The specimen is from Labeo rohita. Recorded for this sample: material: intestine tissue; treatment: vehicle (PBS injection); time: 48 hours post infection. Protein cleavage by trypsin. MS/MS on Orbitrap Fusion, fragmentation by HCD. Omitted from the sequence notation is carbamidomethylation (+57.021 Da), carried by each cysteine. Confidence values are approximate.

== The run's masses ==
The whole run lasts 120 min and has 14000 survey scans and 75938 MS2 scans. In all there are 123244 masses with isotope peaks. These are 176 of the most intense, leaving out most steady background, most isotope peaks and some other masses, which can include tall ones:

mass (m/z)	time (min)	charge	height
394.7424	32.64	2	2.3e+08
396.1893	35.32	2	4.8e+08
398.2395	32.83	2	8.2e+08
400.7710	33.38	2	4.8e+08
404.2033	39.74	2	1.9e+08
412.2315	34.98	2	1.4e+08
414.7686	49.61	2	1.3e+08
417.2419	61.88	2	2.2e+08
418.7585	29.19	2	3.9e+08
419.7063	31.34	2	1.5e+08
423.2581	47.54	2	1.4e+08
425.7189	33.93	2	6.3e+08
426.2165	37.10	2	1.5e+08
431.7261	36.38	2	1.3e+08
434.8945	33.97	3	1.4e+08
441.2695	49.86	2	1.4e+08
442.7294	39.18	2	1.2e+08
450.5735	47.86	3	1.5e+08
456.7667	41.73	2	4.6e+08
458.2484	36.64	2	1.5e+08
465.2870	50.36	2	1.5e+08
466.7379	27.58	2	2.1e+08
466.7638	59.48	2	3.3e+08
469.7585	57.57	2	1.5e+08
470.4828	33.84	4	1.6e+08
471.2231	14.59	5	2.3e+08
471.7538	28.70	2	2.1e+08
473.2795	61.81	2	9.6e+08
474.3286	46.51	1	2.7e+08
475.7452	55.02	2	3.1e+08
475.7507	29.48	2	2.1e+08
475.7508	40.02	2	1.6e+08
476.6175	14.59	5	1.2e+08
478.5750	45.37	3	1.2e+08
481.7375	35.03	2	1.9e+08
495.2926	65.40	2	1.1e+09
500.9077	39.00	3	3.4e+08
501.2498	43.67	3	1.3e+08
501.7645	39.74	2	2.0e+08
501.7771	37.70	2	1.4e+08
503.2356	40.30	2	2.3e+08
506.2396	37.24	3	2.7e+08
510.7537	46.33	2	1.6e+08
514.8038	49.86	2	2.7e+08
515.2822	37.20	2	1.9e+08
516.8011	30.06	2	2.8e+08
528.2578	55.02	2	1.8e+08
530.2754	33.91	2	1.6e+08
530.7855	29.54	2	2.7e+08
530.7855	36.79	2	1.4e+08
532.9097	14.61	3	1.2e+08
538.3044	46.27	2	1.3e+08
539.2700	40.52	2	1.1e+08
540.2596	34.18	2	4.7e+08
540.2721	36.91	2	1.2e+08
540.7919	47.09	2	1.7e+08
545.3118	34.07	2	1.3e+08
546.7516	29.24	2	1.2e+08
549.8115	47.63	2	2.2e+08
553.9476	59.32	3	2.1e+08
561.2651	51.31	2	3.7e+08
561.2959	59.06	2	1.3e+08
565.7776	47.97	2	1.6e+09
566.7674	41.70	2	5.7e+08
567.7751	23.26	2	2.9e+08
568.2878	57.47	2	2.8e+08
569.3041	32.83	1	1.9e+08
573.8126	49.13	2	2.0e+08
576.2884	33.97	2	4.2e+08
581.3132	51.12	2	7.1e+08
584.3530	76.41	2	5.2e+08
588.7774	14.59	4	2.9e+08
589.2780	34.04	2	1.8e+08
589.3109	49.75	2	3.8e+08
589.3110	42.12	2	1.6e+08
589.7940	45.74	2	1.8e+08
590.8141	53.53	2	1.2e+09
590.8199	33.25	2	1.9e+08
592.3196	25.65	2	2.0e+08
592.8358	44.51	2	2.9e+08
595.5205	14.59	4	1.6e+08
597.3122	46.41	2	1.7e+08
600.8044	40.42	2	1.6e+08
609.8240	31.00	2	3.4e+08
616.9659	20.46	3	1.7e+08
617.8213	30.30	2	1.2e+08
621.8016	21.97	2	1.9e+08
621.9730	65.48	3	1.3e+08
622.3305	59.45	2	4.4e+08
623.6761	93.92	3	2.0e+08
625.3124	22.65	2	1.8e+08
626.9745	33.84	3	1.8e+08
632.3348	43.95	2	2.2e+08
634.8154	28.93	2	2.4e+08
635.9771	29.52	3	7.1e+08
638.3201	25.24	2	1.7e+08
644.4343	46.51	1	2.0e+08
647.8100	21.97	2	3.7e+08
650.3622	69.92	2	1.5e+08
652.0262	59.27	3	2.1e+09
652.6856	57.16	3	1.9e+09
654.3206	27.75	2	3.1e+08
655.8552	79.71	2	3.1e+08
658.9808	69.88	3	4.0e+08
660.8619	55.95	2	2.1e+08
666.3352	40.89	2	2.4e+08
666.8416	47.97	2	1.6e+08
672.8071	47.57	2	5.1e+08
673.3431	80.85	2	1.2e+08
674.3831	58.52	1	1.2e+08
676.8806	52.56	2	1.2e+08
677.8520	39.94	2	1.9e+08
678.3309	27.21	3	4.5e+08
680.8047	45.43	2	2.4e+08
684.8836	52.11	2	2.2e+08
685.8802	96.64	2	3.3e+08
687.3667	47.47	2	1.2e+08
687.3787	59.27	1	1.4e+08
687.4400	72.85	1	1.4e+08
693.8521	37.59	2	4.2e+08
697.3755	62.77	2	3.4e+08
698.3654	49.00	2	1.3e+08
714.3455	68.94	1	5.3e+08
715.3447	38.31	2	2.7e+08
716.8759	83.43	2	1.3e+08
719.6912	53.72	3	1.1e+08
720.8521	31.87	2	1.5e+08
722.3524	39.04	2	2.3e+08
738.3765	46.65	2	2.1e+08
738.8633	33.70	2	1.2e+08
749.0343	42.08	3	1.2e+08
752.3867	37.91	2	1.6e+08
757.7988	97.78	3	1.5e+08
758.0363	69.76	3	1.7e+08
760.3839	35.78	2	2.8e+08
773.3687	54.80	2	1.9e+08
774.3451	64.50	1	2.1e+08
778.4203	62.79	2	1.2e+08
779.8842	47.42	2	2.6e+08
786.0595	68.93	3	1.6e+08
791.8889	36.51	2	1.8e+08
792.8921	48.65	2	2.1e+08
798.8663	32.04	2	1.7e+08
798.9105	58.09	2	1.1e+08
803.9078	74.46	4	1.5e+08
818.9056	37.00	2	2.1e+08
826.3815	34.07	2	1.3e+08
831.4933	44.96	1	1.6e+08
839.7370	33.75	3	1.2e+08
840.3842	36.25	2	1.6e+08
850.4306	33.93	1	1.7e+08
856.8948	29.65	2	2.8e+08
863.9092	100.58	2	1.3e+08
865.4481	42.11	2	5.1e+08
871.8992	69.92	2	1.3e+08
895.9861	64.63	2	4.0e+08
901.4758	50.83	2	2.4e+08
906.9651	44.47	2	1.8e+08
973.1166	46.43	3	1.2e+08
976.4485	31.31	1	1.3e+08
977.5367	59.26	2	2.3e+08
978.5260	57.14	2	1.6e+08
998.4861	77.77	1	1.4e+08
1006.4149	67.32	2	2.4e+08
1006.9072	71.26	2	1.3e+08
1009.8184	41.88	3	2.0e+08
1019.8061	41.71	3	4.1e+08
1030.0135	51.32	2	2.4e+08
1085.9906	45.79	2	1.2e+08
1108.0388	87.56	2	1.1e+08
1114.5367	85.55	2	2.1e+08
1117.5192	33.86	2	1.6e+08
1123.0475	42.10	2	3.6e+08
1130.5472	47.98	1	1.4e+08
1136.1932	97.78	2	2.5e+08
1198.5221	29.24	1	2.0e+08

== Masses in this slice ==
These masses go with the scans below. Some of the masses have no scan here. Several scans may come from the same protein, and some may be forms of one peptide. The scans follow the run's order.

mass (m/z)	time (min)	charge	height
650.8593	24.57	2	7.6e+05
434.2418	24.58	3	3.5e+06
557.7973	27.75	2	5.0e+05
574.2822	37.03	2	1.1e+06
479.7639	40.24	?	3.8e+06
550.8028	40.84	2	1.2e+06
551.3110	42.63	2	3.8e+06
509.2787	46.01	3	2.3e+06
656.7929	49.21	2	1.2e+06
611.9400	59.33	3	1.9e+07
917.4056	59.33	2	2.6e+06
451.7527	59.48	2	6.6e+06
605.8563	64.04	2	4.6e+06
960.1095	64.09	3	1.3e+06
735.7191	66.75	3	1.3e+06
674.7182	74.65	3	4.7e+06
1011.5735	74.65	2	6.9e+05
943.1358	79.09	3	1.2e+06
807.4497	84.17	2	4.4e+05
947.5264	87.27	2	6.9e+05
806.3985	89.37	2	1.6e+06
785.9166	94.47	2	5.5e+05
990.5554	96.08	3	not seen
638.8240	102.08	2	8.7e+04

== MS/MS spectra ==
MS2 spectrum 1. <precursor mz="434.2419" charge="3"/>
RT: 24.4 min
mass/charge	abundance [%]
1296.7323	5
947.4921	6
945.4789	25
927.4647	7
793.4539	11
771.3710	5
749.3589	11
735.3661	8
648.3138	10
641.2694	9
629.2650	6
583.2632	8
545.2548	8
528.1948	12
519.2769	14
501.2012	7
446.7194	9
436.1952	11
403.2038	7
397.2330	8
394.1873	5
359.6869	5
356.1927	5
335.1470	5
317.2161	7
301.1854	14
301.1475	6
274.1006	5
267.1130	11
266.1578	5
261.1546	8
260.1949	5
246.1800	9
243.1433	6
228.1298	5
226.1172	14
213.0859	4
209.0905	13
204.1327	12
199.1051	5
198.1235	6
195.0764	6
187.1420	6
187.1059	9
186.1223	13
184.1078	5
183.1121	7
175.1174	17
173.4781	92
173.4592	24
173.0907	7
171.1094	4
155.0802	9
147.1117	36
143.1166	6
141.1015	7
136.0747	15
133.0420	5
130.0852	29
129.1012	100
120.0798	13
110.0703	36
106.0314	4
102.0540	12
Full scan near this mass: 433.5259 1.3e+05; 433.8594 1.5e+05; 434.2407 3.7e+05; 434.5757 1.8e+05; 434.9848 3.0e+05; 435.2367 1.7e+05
Best hit: LNKPVTESDAVK (99%)
Fragment annotation: {"102.05": "imm. E", "129.10": "y1-H2O", "130.09": "y1-NH3", "147.11": "y1", "228.13": "b2", "246.18": "y2", "317.22": "y3", "519.28": "y5", "648.31": "y6", "749.36": "y7", "927.46": "y9-H2O", "945.48": "y9"}

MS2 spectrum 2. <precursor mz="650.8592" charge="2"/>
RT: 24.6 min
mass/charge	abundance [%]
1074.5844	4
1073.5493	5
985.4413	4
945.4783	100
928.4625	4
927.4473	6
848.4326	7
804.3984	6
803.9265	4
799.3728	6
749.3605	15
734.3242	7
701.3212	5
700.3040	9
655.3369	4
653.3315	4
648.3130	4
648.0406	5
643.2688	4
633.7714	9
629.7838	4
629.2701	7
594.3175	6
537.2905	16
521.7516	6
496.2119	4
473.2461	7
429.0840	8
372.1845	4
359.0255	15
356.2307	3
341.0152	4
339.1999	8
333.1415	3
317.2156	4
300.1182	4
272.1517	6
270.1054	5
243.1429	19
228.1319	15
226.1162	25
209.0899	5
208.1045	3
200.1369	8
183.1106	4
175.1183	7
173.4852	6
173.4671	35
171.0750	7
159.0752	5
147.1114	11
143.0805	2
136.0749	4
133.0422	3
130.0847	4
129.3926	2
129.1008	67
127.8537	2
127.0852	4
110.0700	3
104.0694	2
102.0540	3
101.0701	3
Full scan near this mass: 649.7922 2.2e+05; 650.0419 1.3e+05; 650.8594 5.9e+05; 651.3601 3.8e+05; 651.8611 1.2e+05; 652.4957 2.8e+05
The same neutral mass as scan 1, in a different charge state and at about the same time. Recurring here: that scan's b2, y1, y3, y6, y7 and y9.
Best hit: LNKPVTESDAVK (99%)
Fragment annotation: {"102.05": "imm. E", "129.10": "y1-H2O", "130.08": "y1-NH3", "147.11": "y1", "200.14": "a2", "228.13": "b2", "317.22": "y3", "339.20": "b3-NH3", "473.25": "y9^2+", "537.29": "y10^2+", "594.32": "y11^2+", "629.27": "internal PVTESD", "648.31": "y6", "749.36": "y7", "848.43": "y8", "928.46": "y9-NH3", "945.48": "y9"}

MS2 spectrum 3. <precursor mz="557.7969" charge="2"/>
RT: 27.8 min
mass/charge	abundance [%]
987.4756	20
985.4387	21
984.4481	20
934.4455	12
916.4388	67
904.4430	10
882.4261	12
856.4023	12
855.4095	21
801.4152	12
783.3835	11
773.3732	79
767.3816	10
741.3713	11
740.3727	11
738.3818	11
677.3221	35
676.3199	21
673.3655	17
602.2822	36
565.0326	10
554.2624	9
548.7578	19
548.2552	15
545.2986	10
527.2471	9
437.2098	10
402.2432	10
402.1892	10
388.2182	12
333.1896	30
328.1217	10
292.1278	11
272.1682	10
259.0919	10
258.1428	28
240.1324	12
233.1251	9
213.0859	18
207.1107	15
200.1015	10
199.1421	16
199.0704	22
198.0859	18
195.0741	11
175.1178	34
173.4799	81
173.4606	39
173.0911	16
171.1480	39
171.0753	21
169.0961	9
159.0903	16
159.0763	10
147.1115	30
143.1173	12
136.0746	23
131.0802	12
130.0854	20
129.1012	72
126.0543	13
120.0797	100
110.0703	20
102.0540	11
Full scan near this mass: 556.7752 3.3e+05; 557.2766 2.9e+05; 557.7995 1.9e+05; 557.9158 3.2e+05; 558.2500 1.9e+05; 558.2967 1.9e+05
Best hit: VVDQQQIER (90%)
Fragment annotation: {"102.05": "imm. E", "171.15": "a2", "175.12": "y1", "199.14": "b2", "545.30": "y4", "801.42": "y6", "916.44": "y7"}

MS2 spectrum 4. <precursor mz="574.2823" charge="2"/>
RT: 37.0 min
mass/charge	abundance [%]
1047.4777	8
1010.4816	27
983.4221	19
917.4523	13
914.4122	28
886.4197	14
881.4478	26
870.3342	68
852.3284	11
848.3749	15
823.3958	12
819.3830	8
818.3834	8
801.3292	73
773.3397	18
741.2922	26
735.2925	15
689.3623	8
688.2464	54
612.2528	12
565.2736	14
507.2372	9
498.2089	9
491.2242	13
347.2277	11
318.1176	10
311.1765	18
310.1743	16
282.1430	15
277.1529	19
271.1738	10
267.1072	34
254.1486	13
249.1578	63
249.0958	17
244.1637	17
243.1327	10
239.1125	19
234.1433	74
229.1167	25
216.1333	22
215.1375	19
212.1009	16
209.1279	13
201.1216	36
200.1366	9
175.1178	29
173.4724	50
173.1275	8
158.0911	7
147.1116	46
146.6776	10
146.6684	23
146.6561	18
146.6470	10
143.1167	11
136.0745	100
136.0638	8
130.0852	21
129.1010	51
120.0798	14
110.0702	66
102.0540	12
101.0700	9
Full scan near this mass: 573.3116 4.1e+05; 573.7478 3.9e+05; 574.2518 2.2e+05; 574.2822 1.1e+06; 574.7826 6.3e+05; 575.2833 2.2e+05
Best hit: HECGGFLISK (99%)
Fragment annotation: {"102.05": "imm. E", "110.07": "imm. H", "120.08": "imm. F", "129.10": "y1-H2O", "130.09": "y1-NH3", "147.11": "y1", "216.13": "y2-H2O", "234.14": "y2", "239.11": "a2", "249.10": "b2-H2O", "267.11": "b2", "347.23": "y3", "565.27": "prec-H2O^2+", "688.25": "b6", "773.34": "a7", "801.33": "b7", "881.45": "y8", "886.42": "a8", "914.41": "b8", "1010.48": "y9"}

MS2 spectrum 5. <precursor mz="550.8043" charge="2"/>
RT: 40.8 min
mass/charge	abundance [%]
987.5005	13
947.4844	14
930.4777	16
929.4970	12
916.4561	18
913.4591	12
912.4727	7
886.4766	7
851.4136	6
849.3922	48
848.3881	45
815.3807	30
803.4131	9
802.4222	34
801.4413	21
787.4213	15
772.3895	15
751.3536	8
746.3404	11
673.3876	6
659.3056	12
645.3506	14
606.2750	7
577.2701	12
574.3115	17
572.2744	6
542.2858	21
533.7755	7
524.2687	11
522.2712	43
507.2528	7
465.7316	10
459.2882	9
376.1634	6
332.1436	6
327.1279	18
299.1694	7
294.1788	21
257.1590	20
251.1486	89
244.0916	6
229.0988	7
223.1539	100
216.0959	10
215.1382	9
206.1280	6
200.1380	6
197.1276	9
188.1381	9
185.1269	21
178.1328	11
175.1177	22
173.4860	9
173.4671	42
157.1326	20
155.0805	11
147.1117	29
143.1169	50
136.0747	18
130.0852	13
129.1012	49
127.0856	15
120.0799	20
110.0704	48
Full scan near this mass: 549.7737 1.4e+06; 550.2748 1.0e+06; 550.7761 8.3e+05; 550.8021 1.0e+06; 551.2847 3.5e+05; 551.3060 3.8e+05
Best hit: LAENVDAQLK (90%)
Fragment annotation: {"129.10": "y1-H2O", "130.09": "y1-NH3", "147.11": "y1", "157.13": "a2", "185.13": "b2", "459.29": "y4", "542.29": "prec-NH3^2+", "574.31": "y5", "673.39": "y6", "787.42": "y7", "916.46": "y8", "987.50": "y9"}

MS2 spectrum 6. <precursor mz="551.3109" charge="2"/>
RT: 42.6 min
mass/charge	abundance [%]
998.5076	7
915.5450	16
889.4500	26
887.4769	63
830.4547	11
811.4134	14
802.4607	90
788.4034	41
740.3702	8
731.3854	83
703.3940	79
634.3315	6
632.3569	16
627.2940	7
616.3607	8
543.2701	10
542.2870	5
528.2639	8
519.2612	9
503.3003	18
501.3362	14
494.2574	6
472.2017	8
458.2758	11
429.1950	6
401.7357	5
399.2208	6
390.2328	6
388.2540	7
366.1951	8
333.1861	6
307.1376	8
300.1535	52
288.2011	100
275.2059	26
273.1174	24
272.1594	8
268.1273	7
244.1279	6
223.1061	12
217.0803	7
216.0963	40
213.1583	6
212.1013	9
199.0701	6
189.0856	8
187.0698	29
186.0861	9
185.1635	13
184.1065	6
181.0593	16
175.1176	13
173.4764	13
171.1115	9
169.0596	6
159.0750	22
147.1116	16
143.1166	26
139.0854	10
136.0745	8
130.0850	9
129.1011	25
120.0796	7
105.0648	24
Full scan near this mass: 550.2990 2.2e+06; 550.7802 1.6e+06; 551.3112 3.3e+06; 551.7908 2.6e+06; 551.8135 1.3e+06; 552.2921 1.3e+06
Best hit: DAIVAELDKK (99%)
Fragment annotation: {"129.10": "y1-H2O", "130.09": "y1-NH3", "147.11": "y1", "159.08": "a2", "169.06": "b2-H2O", "187.07": "b2", "272.16": "a3", "275.21": "y2", "300.15": "b3", "390.23": "y3", "399.22": "b4", "401.74": "y7^2+", "429.20": "internal AELD", "458.28": "y8^2+", "632.36": "y5", "703.39": "y6", "802.46": "y7", "915.55": "y8"}

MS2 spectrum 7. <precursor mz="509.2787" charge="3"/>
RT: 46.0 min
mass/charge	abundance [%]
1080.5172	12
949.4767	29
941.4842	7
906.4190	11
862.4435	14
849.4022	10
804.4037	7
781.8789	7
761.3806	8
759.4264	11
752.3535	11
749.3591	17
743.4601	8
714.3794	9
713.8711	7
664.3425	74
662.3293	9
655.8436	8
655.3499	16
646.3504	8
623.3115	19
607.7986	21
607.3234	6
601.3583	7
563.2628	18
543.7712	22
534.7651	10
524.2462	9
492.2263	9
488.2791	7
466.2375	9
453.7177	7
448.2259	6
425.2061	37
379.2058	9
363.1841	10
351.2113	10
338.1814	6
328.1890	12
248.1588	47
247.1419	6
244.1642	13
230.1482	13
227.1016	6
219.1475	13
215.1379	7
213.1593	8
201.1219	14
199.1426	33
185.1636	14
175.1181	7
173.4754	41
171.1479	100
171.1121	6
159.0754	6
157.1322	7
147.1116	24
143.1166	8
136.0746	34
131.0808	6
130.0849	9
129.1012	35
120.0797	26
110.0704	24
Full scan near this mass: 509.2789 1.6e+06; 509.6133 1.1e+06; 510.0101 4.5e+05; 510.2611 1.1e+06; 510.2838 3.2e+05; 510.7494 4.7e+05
Best hit: VVLGAHSLSVAEDTK (99%)
Fragment annotation: {"110.07": "imm. H", "129.10": "y1-H2O", "130.08": "y1-NH3", "147.11": "y1", "171.15": "a2", "185.16": "internal VL-CO", "199.14": "b2", "201.12": "internal SL", "213.16": "internal VL", "230.15": "y2-H2O", "248.16": "y2", "363.18": "y3", "379.21": "internal LGAH", "466.24": "y9-H2O^2+", "492.23": "y4", "534.77": "y10-H2O^2+", "543.77": "y10^2+", "563.26": "y5", "607.80": "y12^2+", "662.33": "y6", "664.34": "y13^2+", "713.87": "y14^2+", "714.38": "y14^2+ iso1", "749.36": "y7", "862.44": "y8", "949.48": "y9"}
Likely co-fragmented peptide: LGPEVDAYR (2+, m/z 510.26): b2 171.11, y1 175.12, y2 338.18, y4 524.25, y5 623.31, y6 752.35, y7 849.40, y8 906.42

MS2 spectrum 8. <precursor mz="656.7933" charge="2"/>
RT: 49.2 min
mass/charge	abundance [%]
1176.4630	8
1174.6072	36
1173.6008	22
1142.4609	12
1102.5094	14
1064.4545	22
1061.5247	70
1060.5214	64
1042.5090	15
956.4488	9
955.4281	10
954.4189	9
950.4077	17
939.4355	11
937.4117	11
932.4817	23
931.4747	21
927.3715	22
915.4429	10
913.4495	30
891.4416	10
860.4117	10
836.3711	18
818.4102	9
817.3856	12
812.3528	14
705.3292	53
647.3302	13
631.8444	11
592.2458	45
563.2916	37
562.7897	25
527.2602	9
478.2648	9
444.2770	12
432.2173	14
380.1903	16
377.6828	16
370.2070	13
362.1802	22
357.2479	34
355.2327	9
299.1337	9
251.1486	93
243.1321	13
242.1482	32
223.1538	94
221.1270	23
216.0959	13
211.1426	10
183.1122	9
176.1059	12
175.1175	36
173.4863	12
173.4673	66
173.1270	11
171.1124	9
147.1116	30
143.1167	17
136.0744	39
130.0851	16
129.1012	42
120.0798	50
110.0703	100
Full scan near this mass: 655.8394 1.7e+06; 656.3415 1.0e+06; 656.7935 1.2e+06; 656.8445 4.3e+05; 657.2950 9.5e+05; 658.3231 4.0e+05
Best hit: FTNNMLCAADR (99%)
Fragment annotation: {"120.08": "imm. F", "175.12": "y1", "221.13": "a2", "432.22": "y4", "592.25": "y5", "705.33": "y6", "836.37": "y7", "950.41": "y8", "1064.45": "y9"}
Likely co-fragmented peptide: HLEFEPNSPLK (2+, m/z 655.84): y1 147.11, b2 251.15, y3 357.25, b3 380.19, y4 444.28, b4 527.26, y8 931.47, b8 954.42, y9 1060.52, y10 1173.60

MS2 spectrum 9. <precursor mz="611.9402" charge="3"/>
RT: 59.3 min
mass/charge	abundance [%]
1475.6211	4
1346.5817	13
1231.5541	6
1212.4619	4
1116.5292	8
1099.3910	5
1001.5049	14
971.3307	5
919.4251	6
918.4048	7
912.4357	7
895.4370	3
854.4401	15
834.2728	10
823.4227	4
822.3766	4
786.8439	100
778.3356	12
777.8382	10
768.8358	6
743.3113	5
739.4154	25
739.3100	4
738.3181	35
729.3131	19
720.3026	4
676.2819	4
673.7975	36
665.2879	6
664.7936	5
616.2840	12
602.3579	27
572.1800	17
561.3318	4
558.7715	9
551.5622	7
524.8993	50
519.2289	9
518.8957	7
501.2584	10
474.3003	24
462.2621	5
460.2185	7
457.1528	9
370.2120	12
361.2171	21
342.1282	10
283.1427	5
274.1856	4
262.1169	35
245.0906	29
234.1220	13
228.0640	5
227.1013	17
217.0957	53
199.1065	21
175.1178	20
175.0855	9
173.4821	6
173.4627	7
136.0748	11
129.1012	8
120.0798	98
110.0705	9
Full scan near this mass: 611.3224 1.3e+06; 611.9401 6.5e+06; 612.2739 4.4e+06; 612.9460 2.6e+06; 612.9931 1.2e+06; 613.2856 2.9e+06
Best hit: FNPEDDDFDHQLSVR (99%)
Fragment annotation: {"110.07": "imm. H", "120.08": "imm. F", "175.12": "y1", "199.11": "internal PE-CO", "227.10": "internal PE", "234.12": "a2", "245.09": "b2-NH3", "262.12": "b2", "274.19": "y2", "342.13": "internal PED", "361.22": "y3", "370.21": "y6^2+", "457.15": "internal PEDD", "474.30": "y4", "501.26": "y8^2+", "524.90": "y13^3+", "558.77": "y9^2+", "572.18": "internal PEDDD", "602.36": "y5", "616.28": "y10^2+", "664.79": "y11-H2O^2+", "665.29": "y11-NH3^2+", "673.80": "y11^2+", "729.31": "y12-H2O^2+", "738.32": "y12^2+", "739.42": "y6", "777.84": "y13-H2O^2+", "778.34": "y13-NH3^2+", "786.84": "y13^2+", "854.44": "y7", "1001.50": "y8", "1116.53": "y9", "1231.55": "y10", "1346.58": "y11", "1475.62": "y12"}

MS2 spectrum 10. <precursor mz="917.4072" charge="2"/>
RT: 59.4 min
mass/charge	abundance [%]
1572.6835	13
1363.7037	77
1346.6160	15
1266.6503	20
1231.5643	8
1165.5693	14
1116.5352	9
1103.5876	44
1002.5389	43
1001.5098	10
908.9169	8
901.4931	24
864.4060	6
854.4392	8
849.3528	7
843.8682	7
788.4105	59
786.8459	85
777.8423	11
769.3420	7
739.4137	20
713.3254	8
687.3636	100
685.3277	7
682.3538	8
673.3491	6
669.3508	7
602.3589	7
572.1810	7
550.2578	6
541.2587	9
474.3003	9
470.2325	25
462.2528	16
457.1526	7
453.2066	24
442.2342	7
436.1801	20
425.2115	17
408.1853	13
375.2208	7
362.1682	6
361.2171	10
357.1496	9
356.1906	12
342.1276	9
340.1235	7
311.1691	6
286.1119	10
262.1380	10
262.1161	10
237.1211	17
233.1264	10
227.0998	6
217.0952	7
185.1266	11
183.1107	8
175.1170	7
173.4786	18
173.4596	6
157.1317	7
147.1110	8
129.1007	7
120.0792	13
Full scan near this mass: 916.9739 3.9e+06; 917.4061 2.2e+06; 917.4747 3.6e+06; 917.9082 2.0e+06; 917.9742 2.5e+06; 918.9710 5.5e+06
The same neutral mass as scan 9, in a different charge state and at about the same time. Shared peaks include scan 9's y4, y5, y6, y7, y8, y9, y10 and y13^2+.
Best hit: FNPEDDDFDHQLSVR (99%)
Fragment annotation: {"120.08": "imm. F", "175.12": "y1", "262.12": "b2", "342.13": "internal PED", "361.22": "y3", "457.15": "internal PEDD", "474.30": "y4", "550.26": "y9-NH3^2+", "572.18": "internal PEDDD", "602.36": "y5", "739.41": "y6", "777.84": "y13-H2O^2+", "786.85": "y13^2+", "843.87": "y14^2+", "854.44": "y7", "1001.51": "y8", "1116.54": "y9", "1231.56": "y10", "1572.68": "y13"}

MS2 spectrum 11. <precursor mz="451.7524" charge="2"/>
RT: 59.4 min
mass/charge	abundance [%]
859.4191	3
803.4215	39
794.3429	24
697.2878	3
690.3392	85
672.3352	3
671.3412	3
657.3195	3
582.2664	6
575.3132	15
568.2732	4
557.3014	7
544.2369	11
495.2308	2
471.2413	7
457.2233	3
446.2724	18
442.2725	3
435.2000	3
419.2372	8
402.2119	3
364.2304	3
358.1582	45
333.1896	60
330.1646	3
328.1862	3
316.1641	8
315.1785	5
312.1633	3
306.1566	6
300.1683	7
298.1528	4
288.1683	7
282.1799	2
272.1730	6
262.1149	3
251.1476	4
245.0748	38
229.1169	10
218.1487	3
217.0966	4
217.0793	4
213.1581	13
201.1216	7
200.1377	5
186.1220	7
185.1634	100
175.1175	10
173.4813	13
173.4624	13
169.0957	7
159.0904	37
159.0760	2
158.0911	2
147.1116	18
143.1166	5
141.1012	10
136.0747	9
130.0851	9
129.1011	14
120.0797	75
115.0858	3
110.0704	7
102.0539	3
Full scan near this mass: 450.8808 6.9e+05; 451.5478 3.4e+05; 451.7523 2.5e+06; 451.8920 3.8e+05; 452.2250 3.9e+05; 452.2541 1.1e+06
Best hit: VIDELWK (99%)
Fragment annotation: {"102.05": "imm. E", "129.10": "y1-H2O", "130.09": "y1-NH3", "147.11": "y1", "159.09": "imm. W", "185.16": "a2", "201.12": "internal ID-CO", "213.16": "b2", "217.08": "internal DE-CO", "229.12": "internal ID", "245.07": "internal DE", "272.17": "internal LW-CO", "300.17": "internal LW", "315.18": "y2-H2O", "316.16": "y2-NH3", "328.19": "b3", "333.19": "y2", "358.16": "internal IDE", "402.21": "y6^2+", "446.27": "y3", "457.22": "b4", "471.24": "internal IDEL", "544.24": "internal DELW", "557.30": "y4-H2O", "575.31": "y4", "672.34": "y5-H2O", "690.34": "y5", "803.42": "y6"}

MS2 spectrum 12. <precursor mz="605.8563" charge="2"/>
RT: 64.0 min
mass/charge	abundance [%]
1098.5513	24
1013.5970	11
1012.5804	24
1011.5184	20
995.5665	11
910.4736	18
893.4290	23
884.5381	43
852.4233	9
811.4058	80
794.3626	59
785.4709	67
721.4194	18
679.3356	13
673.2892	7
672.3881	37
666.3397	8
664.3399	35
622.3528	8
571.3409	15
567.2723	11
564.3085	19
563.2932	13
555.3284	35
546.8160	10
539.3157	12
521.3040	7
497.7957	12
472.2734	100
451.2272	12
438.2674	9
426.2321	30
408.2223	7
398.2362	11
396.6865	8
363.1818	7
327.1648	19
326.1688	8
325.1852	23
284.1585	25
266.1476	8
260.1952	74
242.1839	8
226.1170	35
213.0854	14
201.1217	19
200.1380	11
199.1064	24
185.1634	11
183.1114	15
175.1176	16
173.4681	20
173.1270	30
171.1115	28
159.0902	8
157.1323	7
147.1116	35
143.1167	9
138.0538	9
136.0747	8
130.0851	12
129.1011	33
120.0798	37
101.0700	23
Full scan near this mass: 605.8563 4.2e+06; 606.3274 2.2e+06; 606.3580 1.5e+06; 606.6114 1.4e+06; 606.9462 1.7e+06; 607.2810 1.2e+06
Best hit: TPQVLTVPDIK (99%)
Fragment annotation: {"101.07": "imm. Q", "129.10": "y1-H2O", "130.09": "y1-NH3", "147.11": "y1", "171.11": "a2", "173.13": "internal TV-CO", "183.11": "internal TV-H2O", "199.11": "b2", "201.12": "internal TV", "213.09": "internal PD", "226.12": "internal PQ", "242.18": "y2-H2O", "260.20": "y2", "325.19": "internal PQV", "326.17": "internal PDI", "327.16": "b3", "398.24": "a4", "408.22": "b4-H2O", "426.23": "b4", "438.27": "internal PQVL", "472.27": "y4", "497.80": "y9-H2O^2+", "521.30": "b5-H2O", "539.32": "b5", "546.82": "y10-NH3^2+", "555.33": "y10^2+", "571.34": "y5", "622.35": "b6-H2O", "672.39": "y6", "721.42": "b7-H2O", "785.47": "y7", "884.54": "y8", "995.57": "y9-NH3"}

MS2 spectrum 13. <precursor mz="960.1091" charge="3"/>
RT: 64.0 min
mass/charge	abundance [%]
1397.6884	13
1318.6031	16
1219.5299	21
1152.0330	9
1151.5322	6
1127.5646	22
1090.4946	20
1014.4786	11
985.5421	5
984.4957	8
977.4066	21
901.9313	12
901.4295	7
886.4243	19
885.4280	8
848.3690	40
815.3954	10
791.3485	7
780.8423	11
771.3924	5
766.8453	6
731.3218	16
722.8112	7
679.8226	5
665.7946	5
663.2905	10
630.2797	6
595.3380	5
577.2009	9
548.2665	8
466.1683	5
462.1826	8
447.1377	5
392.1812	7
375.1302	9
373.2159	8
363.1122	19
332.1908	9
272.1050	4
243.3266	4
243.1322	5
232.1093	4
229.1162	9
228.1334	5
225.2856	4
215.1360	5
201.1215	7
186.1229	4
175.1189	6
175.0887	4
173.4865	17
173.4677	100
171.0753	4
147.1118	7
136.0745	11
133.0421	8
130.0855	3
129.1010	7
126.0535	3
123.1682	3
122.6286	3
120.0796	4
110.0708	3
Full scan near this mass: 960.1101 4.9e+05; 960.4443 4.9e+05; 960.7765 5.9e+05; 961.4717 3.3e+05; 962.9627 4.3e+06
Best hit: MACVDPSTKDELNVVEIEGQDSEGQK (99%)
Fragment annotation: {"129.10": "y1-H2O", "130.09": "y1-NH3", "133.04": "imm. C(cam)", "147.11": "y1", "175.09": "a2", "332.19": "y3", "363.11": "b3", "375.13": "internal CVD", "462.18": "b4", "548.27": "y5", "577.20": "b5", "663.29": "y6", "722.81": "b13-NH3^2+", "731.32": "b13^2+", "780.84": "b14^2+", "791.35": "y7", "848.37": "y8", "977.41": "y9", "1090.49": "y10", "1151.53": "y21^2+", "1152.03": "y21^2+ iso1", "1219.53": "y11", "1318.60": "y12"}

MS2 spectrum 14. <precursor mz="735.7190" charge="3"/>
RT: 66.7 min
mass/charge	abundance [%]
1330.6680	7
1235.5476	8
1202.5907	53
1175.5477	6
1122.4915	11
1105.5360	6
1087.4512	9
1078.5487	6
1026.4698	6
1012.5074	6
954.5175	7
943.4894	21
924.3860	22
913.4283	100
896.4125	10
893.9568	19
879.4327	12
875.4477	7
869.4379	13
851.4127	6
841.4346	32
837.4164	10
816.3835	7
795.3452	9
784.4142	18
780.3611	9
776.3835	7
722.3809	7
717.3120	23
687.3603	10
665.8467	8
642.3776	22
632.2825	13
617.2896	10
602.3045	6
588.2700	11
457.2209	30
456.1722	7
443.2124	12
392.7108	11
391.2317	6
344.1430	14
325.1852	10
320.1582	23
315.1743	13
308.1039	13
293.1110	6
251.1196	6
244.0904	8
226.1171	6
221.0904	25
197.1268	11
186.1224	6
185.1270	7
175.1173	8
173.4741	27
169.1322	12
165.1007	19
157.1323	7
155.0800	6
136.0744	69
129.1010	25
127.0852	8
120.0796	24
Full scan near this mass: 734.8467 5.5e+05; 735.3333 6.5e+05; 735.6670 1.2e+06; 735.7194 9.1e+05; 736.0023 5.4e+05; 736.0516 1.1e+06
Best hit: YGVVLDDIKPSSSEELQAVR (90%)
Fragment annotation: {"136.07": "imm. Y", "175.12": "y1", "221.09": "b2", "320.16": "b3", "344.14": "internal LDD", "443.21": "internal VLDD", "665.85": "y12^2+", "837.42": "y15^2+", "875.45": "b8", "893.96": "y16^2+", "943.49": "y17^2+", "1105.54": "y10", "1202.59": "y11"}

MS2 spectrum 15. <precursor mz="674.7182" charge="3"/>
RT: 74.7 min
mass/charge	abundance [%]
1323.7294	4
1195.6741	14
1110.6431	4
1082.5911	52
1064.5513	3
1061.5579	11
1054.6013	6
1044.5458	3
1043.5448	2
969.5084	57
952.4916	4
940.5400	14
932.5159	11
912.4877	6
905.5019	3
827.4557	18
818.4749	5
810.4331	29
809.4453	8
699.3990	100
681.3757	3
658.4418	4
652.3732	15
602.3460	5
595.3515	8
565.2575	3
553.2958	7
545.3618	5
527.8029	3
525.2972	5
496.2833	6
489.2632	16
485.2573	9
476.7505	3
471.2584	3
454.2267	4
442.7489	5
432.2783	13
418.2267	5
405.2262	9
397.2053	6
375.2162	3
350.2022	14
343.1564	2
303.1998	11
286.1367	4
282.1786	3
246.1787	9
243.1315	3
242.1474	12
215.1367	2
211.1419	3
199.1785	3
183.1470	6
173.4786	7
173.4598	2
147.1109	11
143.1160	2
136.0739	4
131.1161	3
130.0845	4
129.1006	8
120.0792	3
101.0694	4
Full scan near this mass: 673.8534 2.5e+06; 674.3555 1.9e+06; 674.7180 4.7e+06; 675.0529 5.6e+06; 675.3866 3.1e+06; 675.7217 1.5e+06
Best hit: KGPNVVGPYGLLQPIADGVK (99%)
Fragment annotation: {"101.07": "imm. Q", "129.10": "y1-H2O", "130.08": "y1-NH3", "136.07": "imm. Y", "147.11": "y1", "183.15": "internal PI-CO", "211.14": "internal PI", "242.15": "internal LQ", "246.18": "y2", "282.18": "internal PIA", "303.20": "y3", "343.16": "internal ADGV", "350.20": "y7^2+", "375.22": "b8^2+", "397.21": "internal PIAD", "405.23": "y8-H2O^2+", "418.23": "y4", "454.23": "internal PIADG", "485.26": "b10^2+", "489.26": "y5", "496.28": "b5", "553.30": "internal PIADGV", "595.35": "b6", "602.35": "y6", "652.37": "b7", "699.40": "y7", "809.45": "y8-H2O", "810.43": "y8-NH3", "827.46": "y8", "912.49": "b9", "940.54": "y9", "969.51": "b10", "1054.60": "a11", "1082.59": "b11", "1110.64": "y11", "1195.67": "b12", "1323.73": "b13"}
Likely co-fragmented peptide: GDIENCLISVVK (2+, m/z 673.85): b3 286.14, y4 432.28, y5 545.36, y6 658.44, y7 818.47, y8 932.52, y9 1061.56

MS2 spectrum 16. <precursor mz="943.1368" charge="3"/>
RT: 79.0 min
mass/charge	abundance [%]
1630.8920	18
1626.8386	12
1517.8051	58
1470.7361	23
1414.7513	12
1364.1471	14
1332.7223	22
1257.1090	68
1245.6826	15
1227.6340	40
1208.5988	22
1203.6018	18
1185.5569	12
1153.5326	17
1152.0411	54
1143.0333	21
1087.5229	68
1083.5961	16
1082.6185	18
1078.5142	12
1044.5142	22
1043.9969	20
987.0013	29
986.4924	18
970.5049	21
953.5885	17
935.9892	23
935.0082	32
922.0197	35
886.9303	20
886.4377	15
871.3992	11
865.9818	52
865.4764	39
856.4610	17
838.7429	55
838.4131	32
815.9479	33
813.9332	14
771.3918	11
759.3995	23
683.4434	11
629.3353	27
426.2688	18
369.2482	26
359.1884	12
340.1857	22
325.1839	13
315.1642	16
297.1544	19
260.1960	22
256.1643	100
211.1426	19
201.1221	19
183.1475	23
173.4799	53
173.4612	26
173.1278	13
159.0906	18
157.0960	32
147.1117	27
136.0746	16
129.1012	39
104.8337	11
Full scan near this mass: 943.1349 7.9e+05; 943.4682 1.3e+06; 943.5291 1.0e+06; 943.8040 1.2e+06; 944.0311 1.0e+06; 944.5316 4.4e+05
Best hit: LSNPLESDTVETAGWGSLNNLGGRPDK (99%)
Fragment annotation: {"129.10": "y1-H2O", "147.11": "y1", "159.09": "imm. W", "173.13": "a2", "201.12": "b2", "297.15": "b3-H2O", "315.16": "b3", "325.18": "internal NPL", "340.19": "internal PLE", "359.19": "y3", "629.34": "y6", "771.39": "y15^2+", "838.41": "y24^3+", "838.74": "y24^3+ iso1", "856.46": "y8", "886.44": "y17^2+", "970.50": "y9", "986.49": "y19^2+", "987.00": "y19^2+ iso1", "1044.00": "y20^2+", "1078.51": "y21-H2O^2+", "1083.60": "y10", "1087.52": "y21^2+", "1143.03": "y22-H2O^2+", "1152.04": "y22^2+", "1185.56": "b11", "1208.60": "y23^2+", "1227.63": "y12", "1257.11": "y24^2+", "1470.74": "y14"}

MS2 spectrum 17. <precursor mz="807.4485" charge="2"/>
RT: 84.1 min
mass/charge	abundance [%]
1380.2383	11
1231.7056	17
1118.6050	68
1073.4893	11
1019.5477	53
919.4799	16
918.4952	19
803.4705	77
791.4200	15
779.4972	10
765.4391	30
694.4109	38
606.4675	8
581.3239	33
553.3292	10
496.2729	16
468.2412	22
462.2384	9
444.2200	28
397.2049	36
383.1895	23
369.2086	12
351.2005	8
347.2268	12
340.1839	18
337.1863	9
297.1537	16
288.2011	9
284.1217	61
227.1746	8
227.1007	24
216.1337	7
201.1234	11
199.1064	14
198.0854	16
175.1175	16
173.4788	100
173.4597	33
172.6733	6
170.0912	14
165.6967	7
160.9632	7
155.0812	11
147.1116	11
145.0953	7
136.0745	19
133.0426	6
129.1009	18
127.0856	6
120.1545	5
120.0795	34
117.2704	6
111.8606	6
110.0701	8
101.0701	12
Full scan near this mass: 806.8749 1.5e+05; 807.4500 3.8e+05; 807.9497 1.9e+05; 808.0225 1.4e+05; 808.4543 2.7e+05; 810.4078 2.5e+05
Best hit: VGPEIVTDPAFLVTR (90%)
Fragment annotation: {"120.08": "imm. F", "129.10": "a2", "175.12": "y1", "284.12": "internal GPE", "340.18": "internal PEI", "383.19": "b4", "397.20": "internal GPEI", "496.27": "b5", "803.47": "y7", "918.50": "y8", "1019.55": "y9", "1118.61": "y10", "1231.71": "y11"}

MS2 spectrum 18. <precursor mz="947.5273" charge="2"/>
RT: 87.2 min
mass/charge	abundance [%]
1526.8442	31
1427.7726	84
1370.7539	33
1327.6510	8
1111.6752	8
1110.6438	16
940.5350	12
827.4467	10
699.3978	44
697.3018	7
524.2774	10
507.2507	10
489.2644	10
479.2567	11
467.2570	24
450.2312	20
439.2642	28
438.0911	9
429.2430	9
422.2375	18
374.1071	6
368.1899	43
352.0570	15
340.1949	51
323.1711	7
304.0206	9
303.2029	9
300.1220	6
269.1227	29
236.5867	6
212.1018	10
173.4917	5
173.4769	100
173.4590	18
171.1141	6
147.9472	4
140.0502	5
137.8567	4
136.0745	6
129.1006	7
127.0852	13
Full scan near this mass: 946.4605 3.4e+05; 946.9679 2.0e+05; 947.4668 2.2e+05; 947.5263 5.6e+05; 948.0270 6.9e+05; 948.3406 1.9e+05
Compared with scan 15, this peptide measures about 128.09 Da lighter. Shared peaks include scan 15's y3, y5, y7, y8, y9 and y11. Moved by the same mass: that scan's b5 to 368.19 (b4 here), b6 to 467.26 (b5 here), b7 to 524.28 (b6 here).
Best hit: GPNVVGPYGLLQPIADGVK (99%)
Fragment annotation: {"127.09": "a2", "129.10": "y1-H2O", "136.07": "imm. Y", "212.10": "internal PN", "269.12": "b3", "303.20": "y3", "340.19": "a4", "368.19": "b4", "439.26": "a5", "450.23": "b5-NH3", "467.26": "b5", "489.26": "y5", "507.25": "b6-NH3", "524.28": "b6", "699.40": "y7", "827.45": "y8", "940.54": "y9", "1110.64": "y11", "1370.75": "y13", "1427.77": "y14", "1526.84": "y15"}

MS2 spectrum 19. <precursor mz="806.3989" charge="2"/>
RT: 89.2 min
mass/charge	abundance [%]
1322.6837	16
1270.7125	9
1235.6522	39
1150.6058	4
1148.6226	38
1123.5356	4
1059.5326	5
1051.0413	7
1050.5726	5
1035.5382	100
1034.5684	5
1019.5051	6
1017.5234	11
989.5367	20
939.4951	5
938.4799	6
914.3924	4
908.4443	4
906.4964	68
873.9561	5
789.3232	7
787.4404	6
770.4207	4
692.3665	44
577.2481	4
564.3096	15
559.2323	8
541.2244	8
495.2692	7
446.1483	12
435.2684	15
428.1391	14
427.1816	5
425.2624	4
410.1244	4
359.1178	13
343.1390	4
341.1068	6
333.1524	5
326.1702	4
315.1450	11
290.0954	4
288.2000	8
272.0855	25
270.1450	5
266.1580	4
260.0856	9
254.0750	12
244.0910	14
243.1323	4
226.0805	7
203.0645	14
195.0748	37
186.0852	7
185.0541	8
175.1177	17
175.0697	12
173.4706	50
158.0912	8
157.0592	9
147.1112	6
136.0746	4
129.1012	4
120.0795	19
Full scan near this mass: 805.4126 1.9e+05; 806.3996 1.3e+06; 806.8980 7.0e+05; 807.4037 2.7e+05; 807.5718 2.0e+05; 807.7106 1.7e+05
Best hit: DSSSSLETIQEFIR (99%)
Fragment annotation: {"120.08": "imm. F", "158.09": "y1-NH3", "175.07": "a2", "175.12": "y1", "185.05": "b2-H2O", "203.06": "b2", "243.13": "internal LE", "272.09": "b3-H2O", "288.20": "y2", "290.10": "b3", "359.12": "b4-H2O", "435.27": "y3", "446.15": "b5-H2O", "559.23": "b6-H2O", "564.31": "y4", "692.37": "y5", "787.44": "y6-H2O", "789.32": "b8-H2O", "906.50": "y7", "1017.52": "y8-H2O", "1035.54": "y8", "1148.62": "y9", "1235.65": "y10", "1322.68": "y11"}

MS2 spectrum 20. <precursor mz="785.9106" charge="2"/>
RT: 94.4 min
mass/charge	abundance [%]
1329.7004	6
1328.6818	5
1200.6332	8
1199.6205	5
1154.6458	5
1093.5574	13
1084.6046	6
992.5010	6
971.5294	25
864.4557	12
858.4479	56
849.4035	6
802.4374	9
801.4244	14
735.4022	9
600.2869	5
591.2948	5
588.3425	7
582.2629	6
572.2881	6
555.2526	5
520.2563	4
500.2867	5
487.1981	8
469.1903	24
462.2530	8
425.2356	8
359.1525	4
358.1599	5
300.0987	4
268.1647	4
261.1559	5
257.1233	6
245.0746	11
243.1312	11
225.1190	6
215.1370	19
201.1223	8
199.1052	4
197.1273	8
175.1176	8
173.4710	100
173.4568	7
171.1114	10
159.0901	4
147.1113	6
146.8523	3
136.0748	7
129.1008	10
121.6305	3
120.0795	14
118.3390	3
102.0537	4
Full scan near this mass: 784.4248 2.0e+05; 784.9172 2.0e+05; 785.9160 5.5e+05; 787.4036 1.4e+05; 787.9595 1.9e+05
Best hit: ELEDLLGPLEESVK (90%)
Fragment annotation: {"102.05": "a1", "129.10": "y1-H2O", "147.11": "y1", "215.14": "a2", "225.12": "b2-H2O", "243.13": "b2", "268.16": "internal LGP", "358.16": "internal LED", "462.25": "y4", "469.19": "b4-H2O", "487.20": "b4", "572.29": "a5", "591.29": "y5", "600.29": "b5", "801.42": "y7", "858.45": "y8", "971.53": "y9", "1084.60": "y10", "1328.68": "y12"}

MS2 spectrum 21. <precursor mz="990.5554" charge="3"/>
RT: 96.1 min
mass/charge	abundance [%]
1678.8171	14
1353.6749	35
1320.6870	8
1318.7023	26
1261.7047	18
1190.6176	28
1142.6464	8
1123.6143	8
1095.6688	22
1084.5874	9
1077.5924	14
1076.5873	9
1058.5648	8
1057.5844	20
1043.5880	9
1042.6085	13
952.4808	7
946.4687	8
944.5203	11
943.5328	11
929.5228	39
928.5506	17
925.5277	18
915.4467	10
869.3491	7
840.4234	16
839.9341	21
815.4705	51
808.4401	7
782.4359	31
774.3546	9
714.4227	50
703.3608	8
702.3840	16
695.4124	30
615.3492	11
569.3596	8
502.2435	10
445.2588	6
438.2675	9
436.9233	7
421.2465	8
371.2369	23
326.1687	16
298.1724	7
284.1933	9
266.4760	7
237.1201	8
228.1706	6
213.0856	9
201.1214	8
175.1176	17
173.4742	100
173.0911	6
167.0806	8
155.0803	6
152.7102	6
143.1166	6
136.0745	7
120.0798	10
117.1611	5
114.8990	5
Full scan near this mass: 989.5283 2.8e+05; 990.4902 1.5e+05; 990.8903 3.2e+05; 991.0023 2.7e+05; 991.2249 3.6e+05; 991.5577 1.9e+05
Best hit: AVLATLKPSTLPSVCLGGFEITPPVVFR (90%)
Fragment annotation: {"120.08": "imm. F", "143.12": "a2", "175.12": "y1", "284.19": "b3", "298.17": "internal LPS", "421.25": "y3", "438.27": "b5-H2O", "569.36": "b6", "714.42": "y6", "815.47": "y7", "928.55": "y8", "1057.58": "y9", "1095.67": "b11", "1318.70": "y12"}

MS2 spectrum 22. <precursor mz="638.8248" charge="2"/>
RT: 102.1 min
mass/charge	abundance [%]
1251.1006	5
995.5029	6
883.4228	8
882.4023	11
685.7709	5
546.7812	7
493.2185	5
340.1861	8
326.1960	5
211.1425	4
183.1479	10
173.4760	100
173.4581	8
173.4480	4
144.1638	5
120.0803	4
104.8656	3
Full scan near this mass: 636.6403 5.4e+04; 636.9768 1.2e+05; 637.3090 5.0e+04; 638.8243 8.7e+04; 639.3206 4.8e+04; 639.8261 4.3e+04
Best hit: (ac)-AAPLELFCWK (85%)
Fragment annotation: {"120.08": "imm. F", "493.22": "y3", "546.78": "y8^2+", "882.40": "y6", "995.50": "y7"}

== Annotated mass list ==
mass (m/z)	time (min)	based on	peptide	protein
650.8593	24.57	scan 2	LNKPVTESDAVK	trypsin (A0A498M1A6)
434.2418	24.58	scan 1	LNKPVTESDAVK	trypsin (A0A498M1A6)
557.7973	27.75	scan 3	VVDQQQIER	DNA helicase (A0A498MZL0)
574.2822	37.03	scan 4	HECGGFLISK	trypsin (A0A498M1A6)
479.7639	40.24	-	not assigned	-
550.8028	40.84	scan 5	LAENVDAQLK	DNA helicase (A0A498MZL0)
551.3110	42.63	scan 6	DAIVAELDKK	Coatomer subunit epsilon (A0ABQ8MYS0)
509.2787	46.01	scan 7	VVLGAHSLSVAEDTK	trypsin (A0A498M1A6)
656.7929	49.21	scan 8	FTNNMLCAADR	trypsin (A0A498M1A6)
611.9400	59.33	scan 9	FNPEDDDFDHQLSVR	Nucleophosmin (A0A498LVF1)
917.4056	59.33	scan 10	FNPEDDDFDHQLSVR	Nucleophosmin (A0A498LVF1)
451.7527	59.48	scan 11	VIDELWK	Nucleophosmin (A0A498LVF1)
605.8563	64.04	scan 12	TPQVLTVPDIK	Nucleophosmin (A0A498LVF1)
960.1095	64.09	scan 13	MACVDPSTKDELNVVEIEGQDSEGQK	Nucleophosmin (A0A498LVF1)
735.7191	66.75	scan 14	YGVVLDDIKPSSSEELQAVR	Coatomer subunit epsilon (A0ABQ8MYS0)
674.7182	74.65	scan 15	KGPNVVGPYGLLQPIADGVK	ND1
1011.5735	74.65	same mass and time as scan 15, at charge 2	KGPNVVGPYGLLQPIADGVK	ND1
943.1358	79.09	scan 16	LSNPLESDTVETAGWGSLNNLGGRPDK	trypsin (A0A498M1A6)
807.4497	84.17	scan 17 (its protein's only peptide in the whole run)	VGPEIVTDPAFLVTR	U3 small nucleolar ribonucleoprotein IMP3 (A0ABQ8MZD2) (rests on one peptide)
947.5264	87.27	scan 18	GPNVVGPYGLLQPIADGVK	ND1
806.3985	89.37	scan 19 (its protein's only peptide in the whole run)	DSSSSLETIQEFIR	N-acylneuraminate cytidylyltransferase (A0A498LJ76) (rests on one peptide)
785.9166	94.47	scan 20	ELEDLLGPLEESVK	DNA helicase (A0A498MZL0)
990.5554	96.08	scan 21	AVLATLKPSTLPSVCLGGFEITPPVVFR	Nucleophosmin (A0A498LVF1)
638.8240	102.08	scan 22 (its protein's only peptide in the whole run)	(ac)-AAPLELFCWK	Metaxin-1 (A0ABQ8LSJ9) (rests on one peptide)

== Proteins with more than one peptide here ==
- Scans 1, 2, 4, 7, 8 and 16: 5 peptides of trypsin (ROHU_030247, A0A498M1A6). These scans cover residues 44-53, 73-87, 115-126, 135-161 and 185-195 of its 1375 residues.
- Scans 3, 5 and 20: 3 peptides of DNA helicase (ROHU_006033, A0A498MZL0). These scans cover residues 24-37, 58-67 and 1777-1785 of its 2059 residues.
- Scans 6 and 14: 2 peptides of Coatomer subunit epsilon (H4Q32_003787, A0ABQ8MYS0). These scans cover residues 58-77 and 90-99 of its 300 residues.
- Scans 9, 10, 11, 12, 13 and 21: 5 peptides of Nucleophosmin (ROHU_010541, A0A498LVF1). These scans cover residues 218-258, 261-288, 386-396 and 431-437 of its 443 residues.
- Scans 15 and 18: 2 peptides of NADH-ubiquinone oxidoreductase chain 1 (ND1, H9C4W4). These scans cover residues 41-60 of its 324 residues.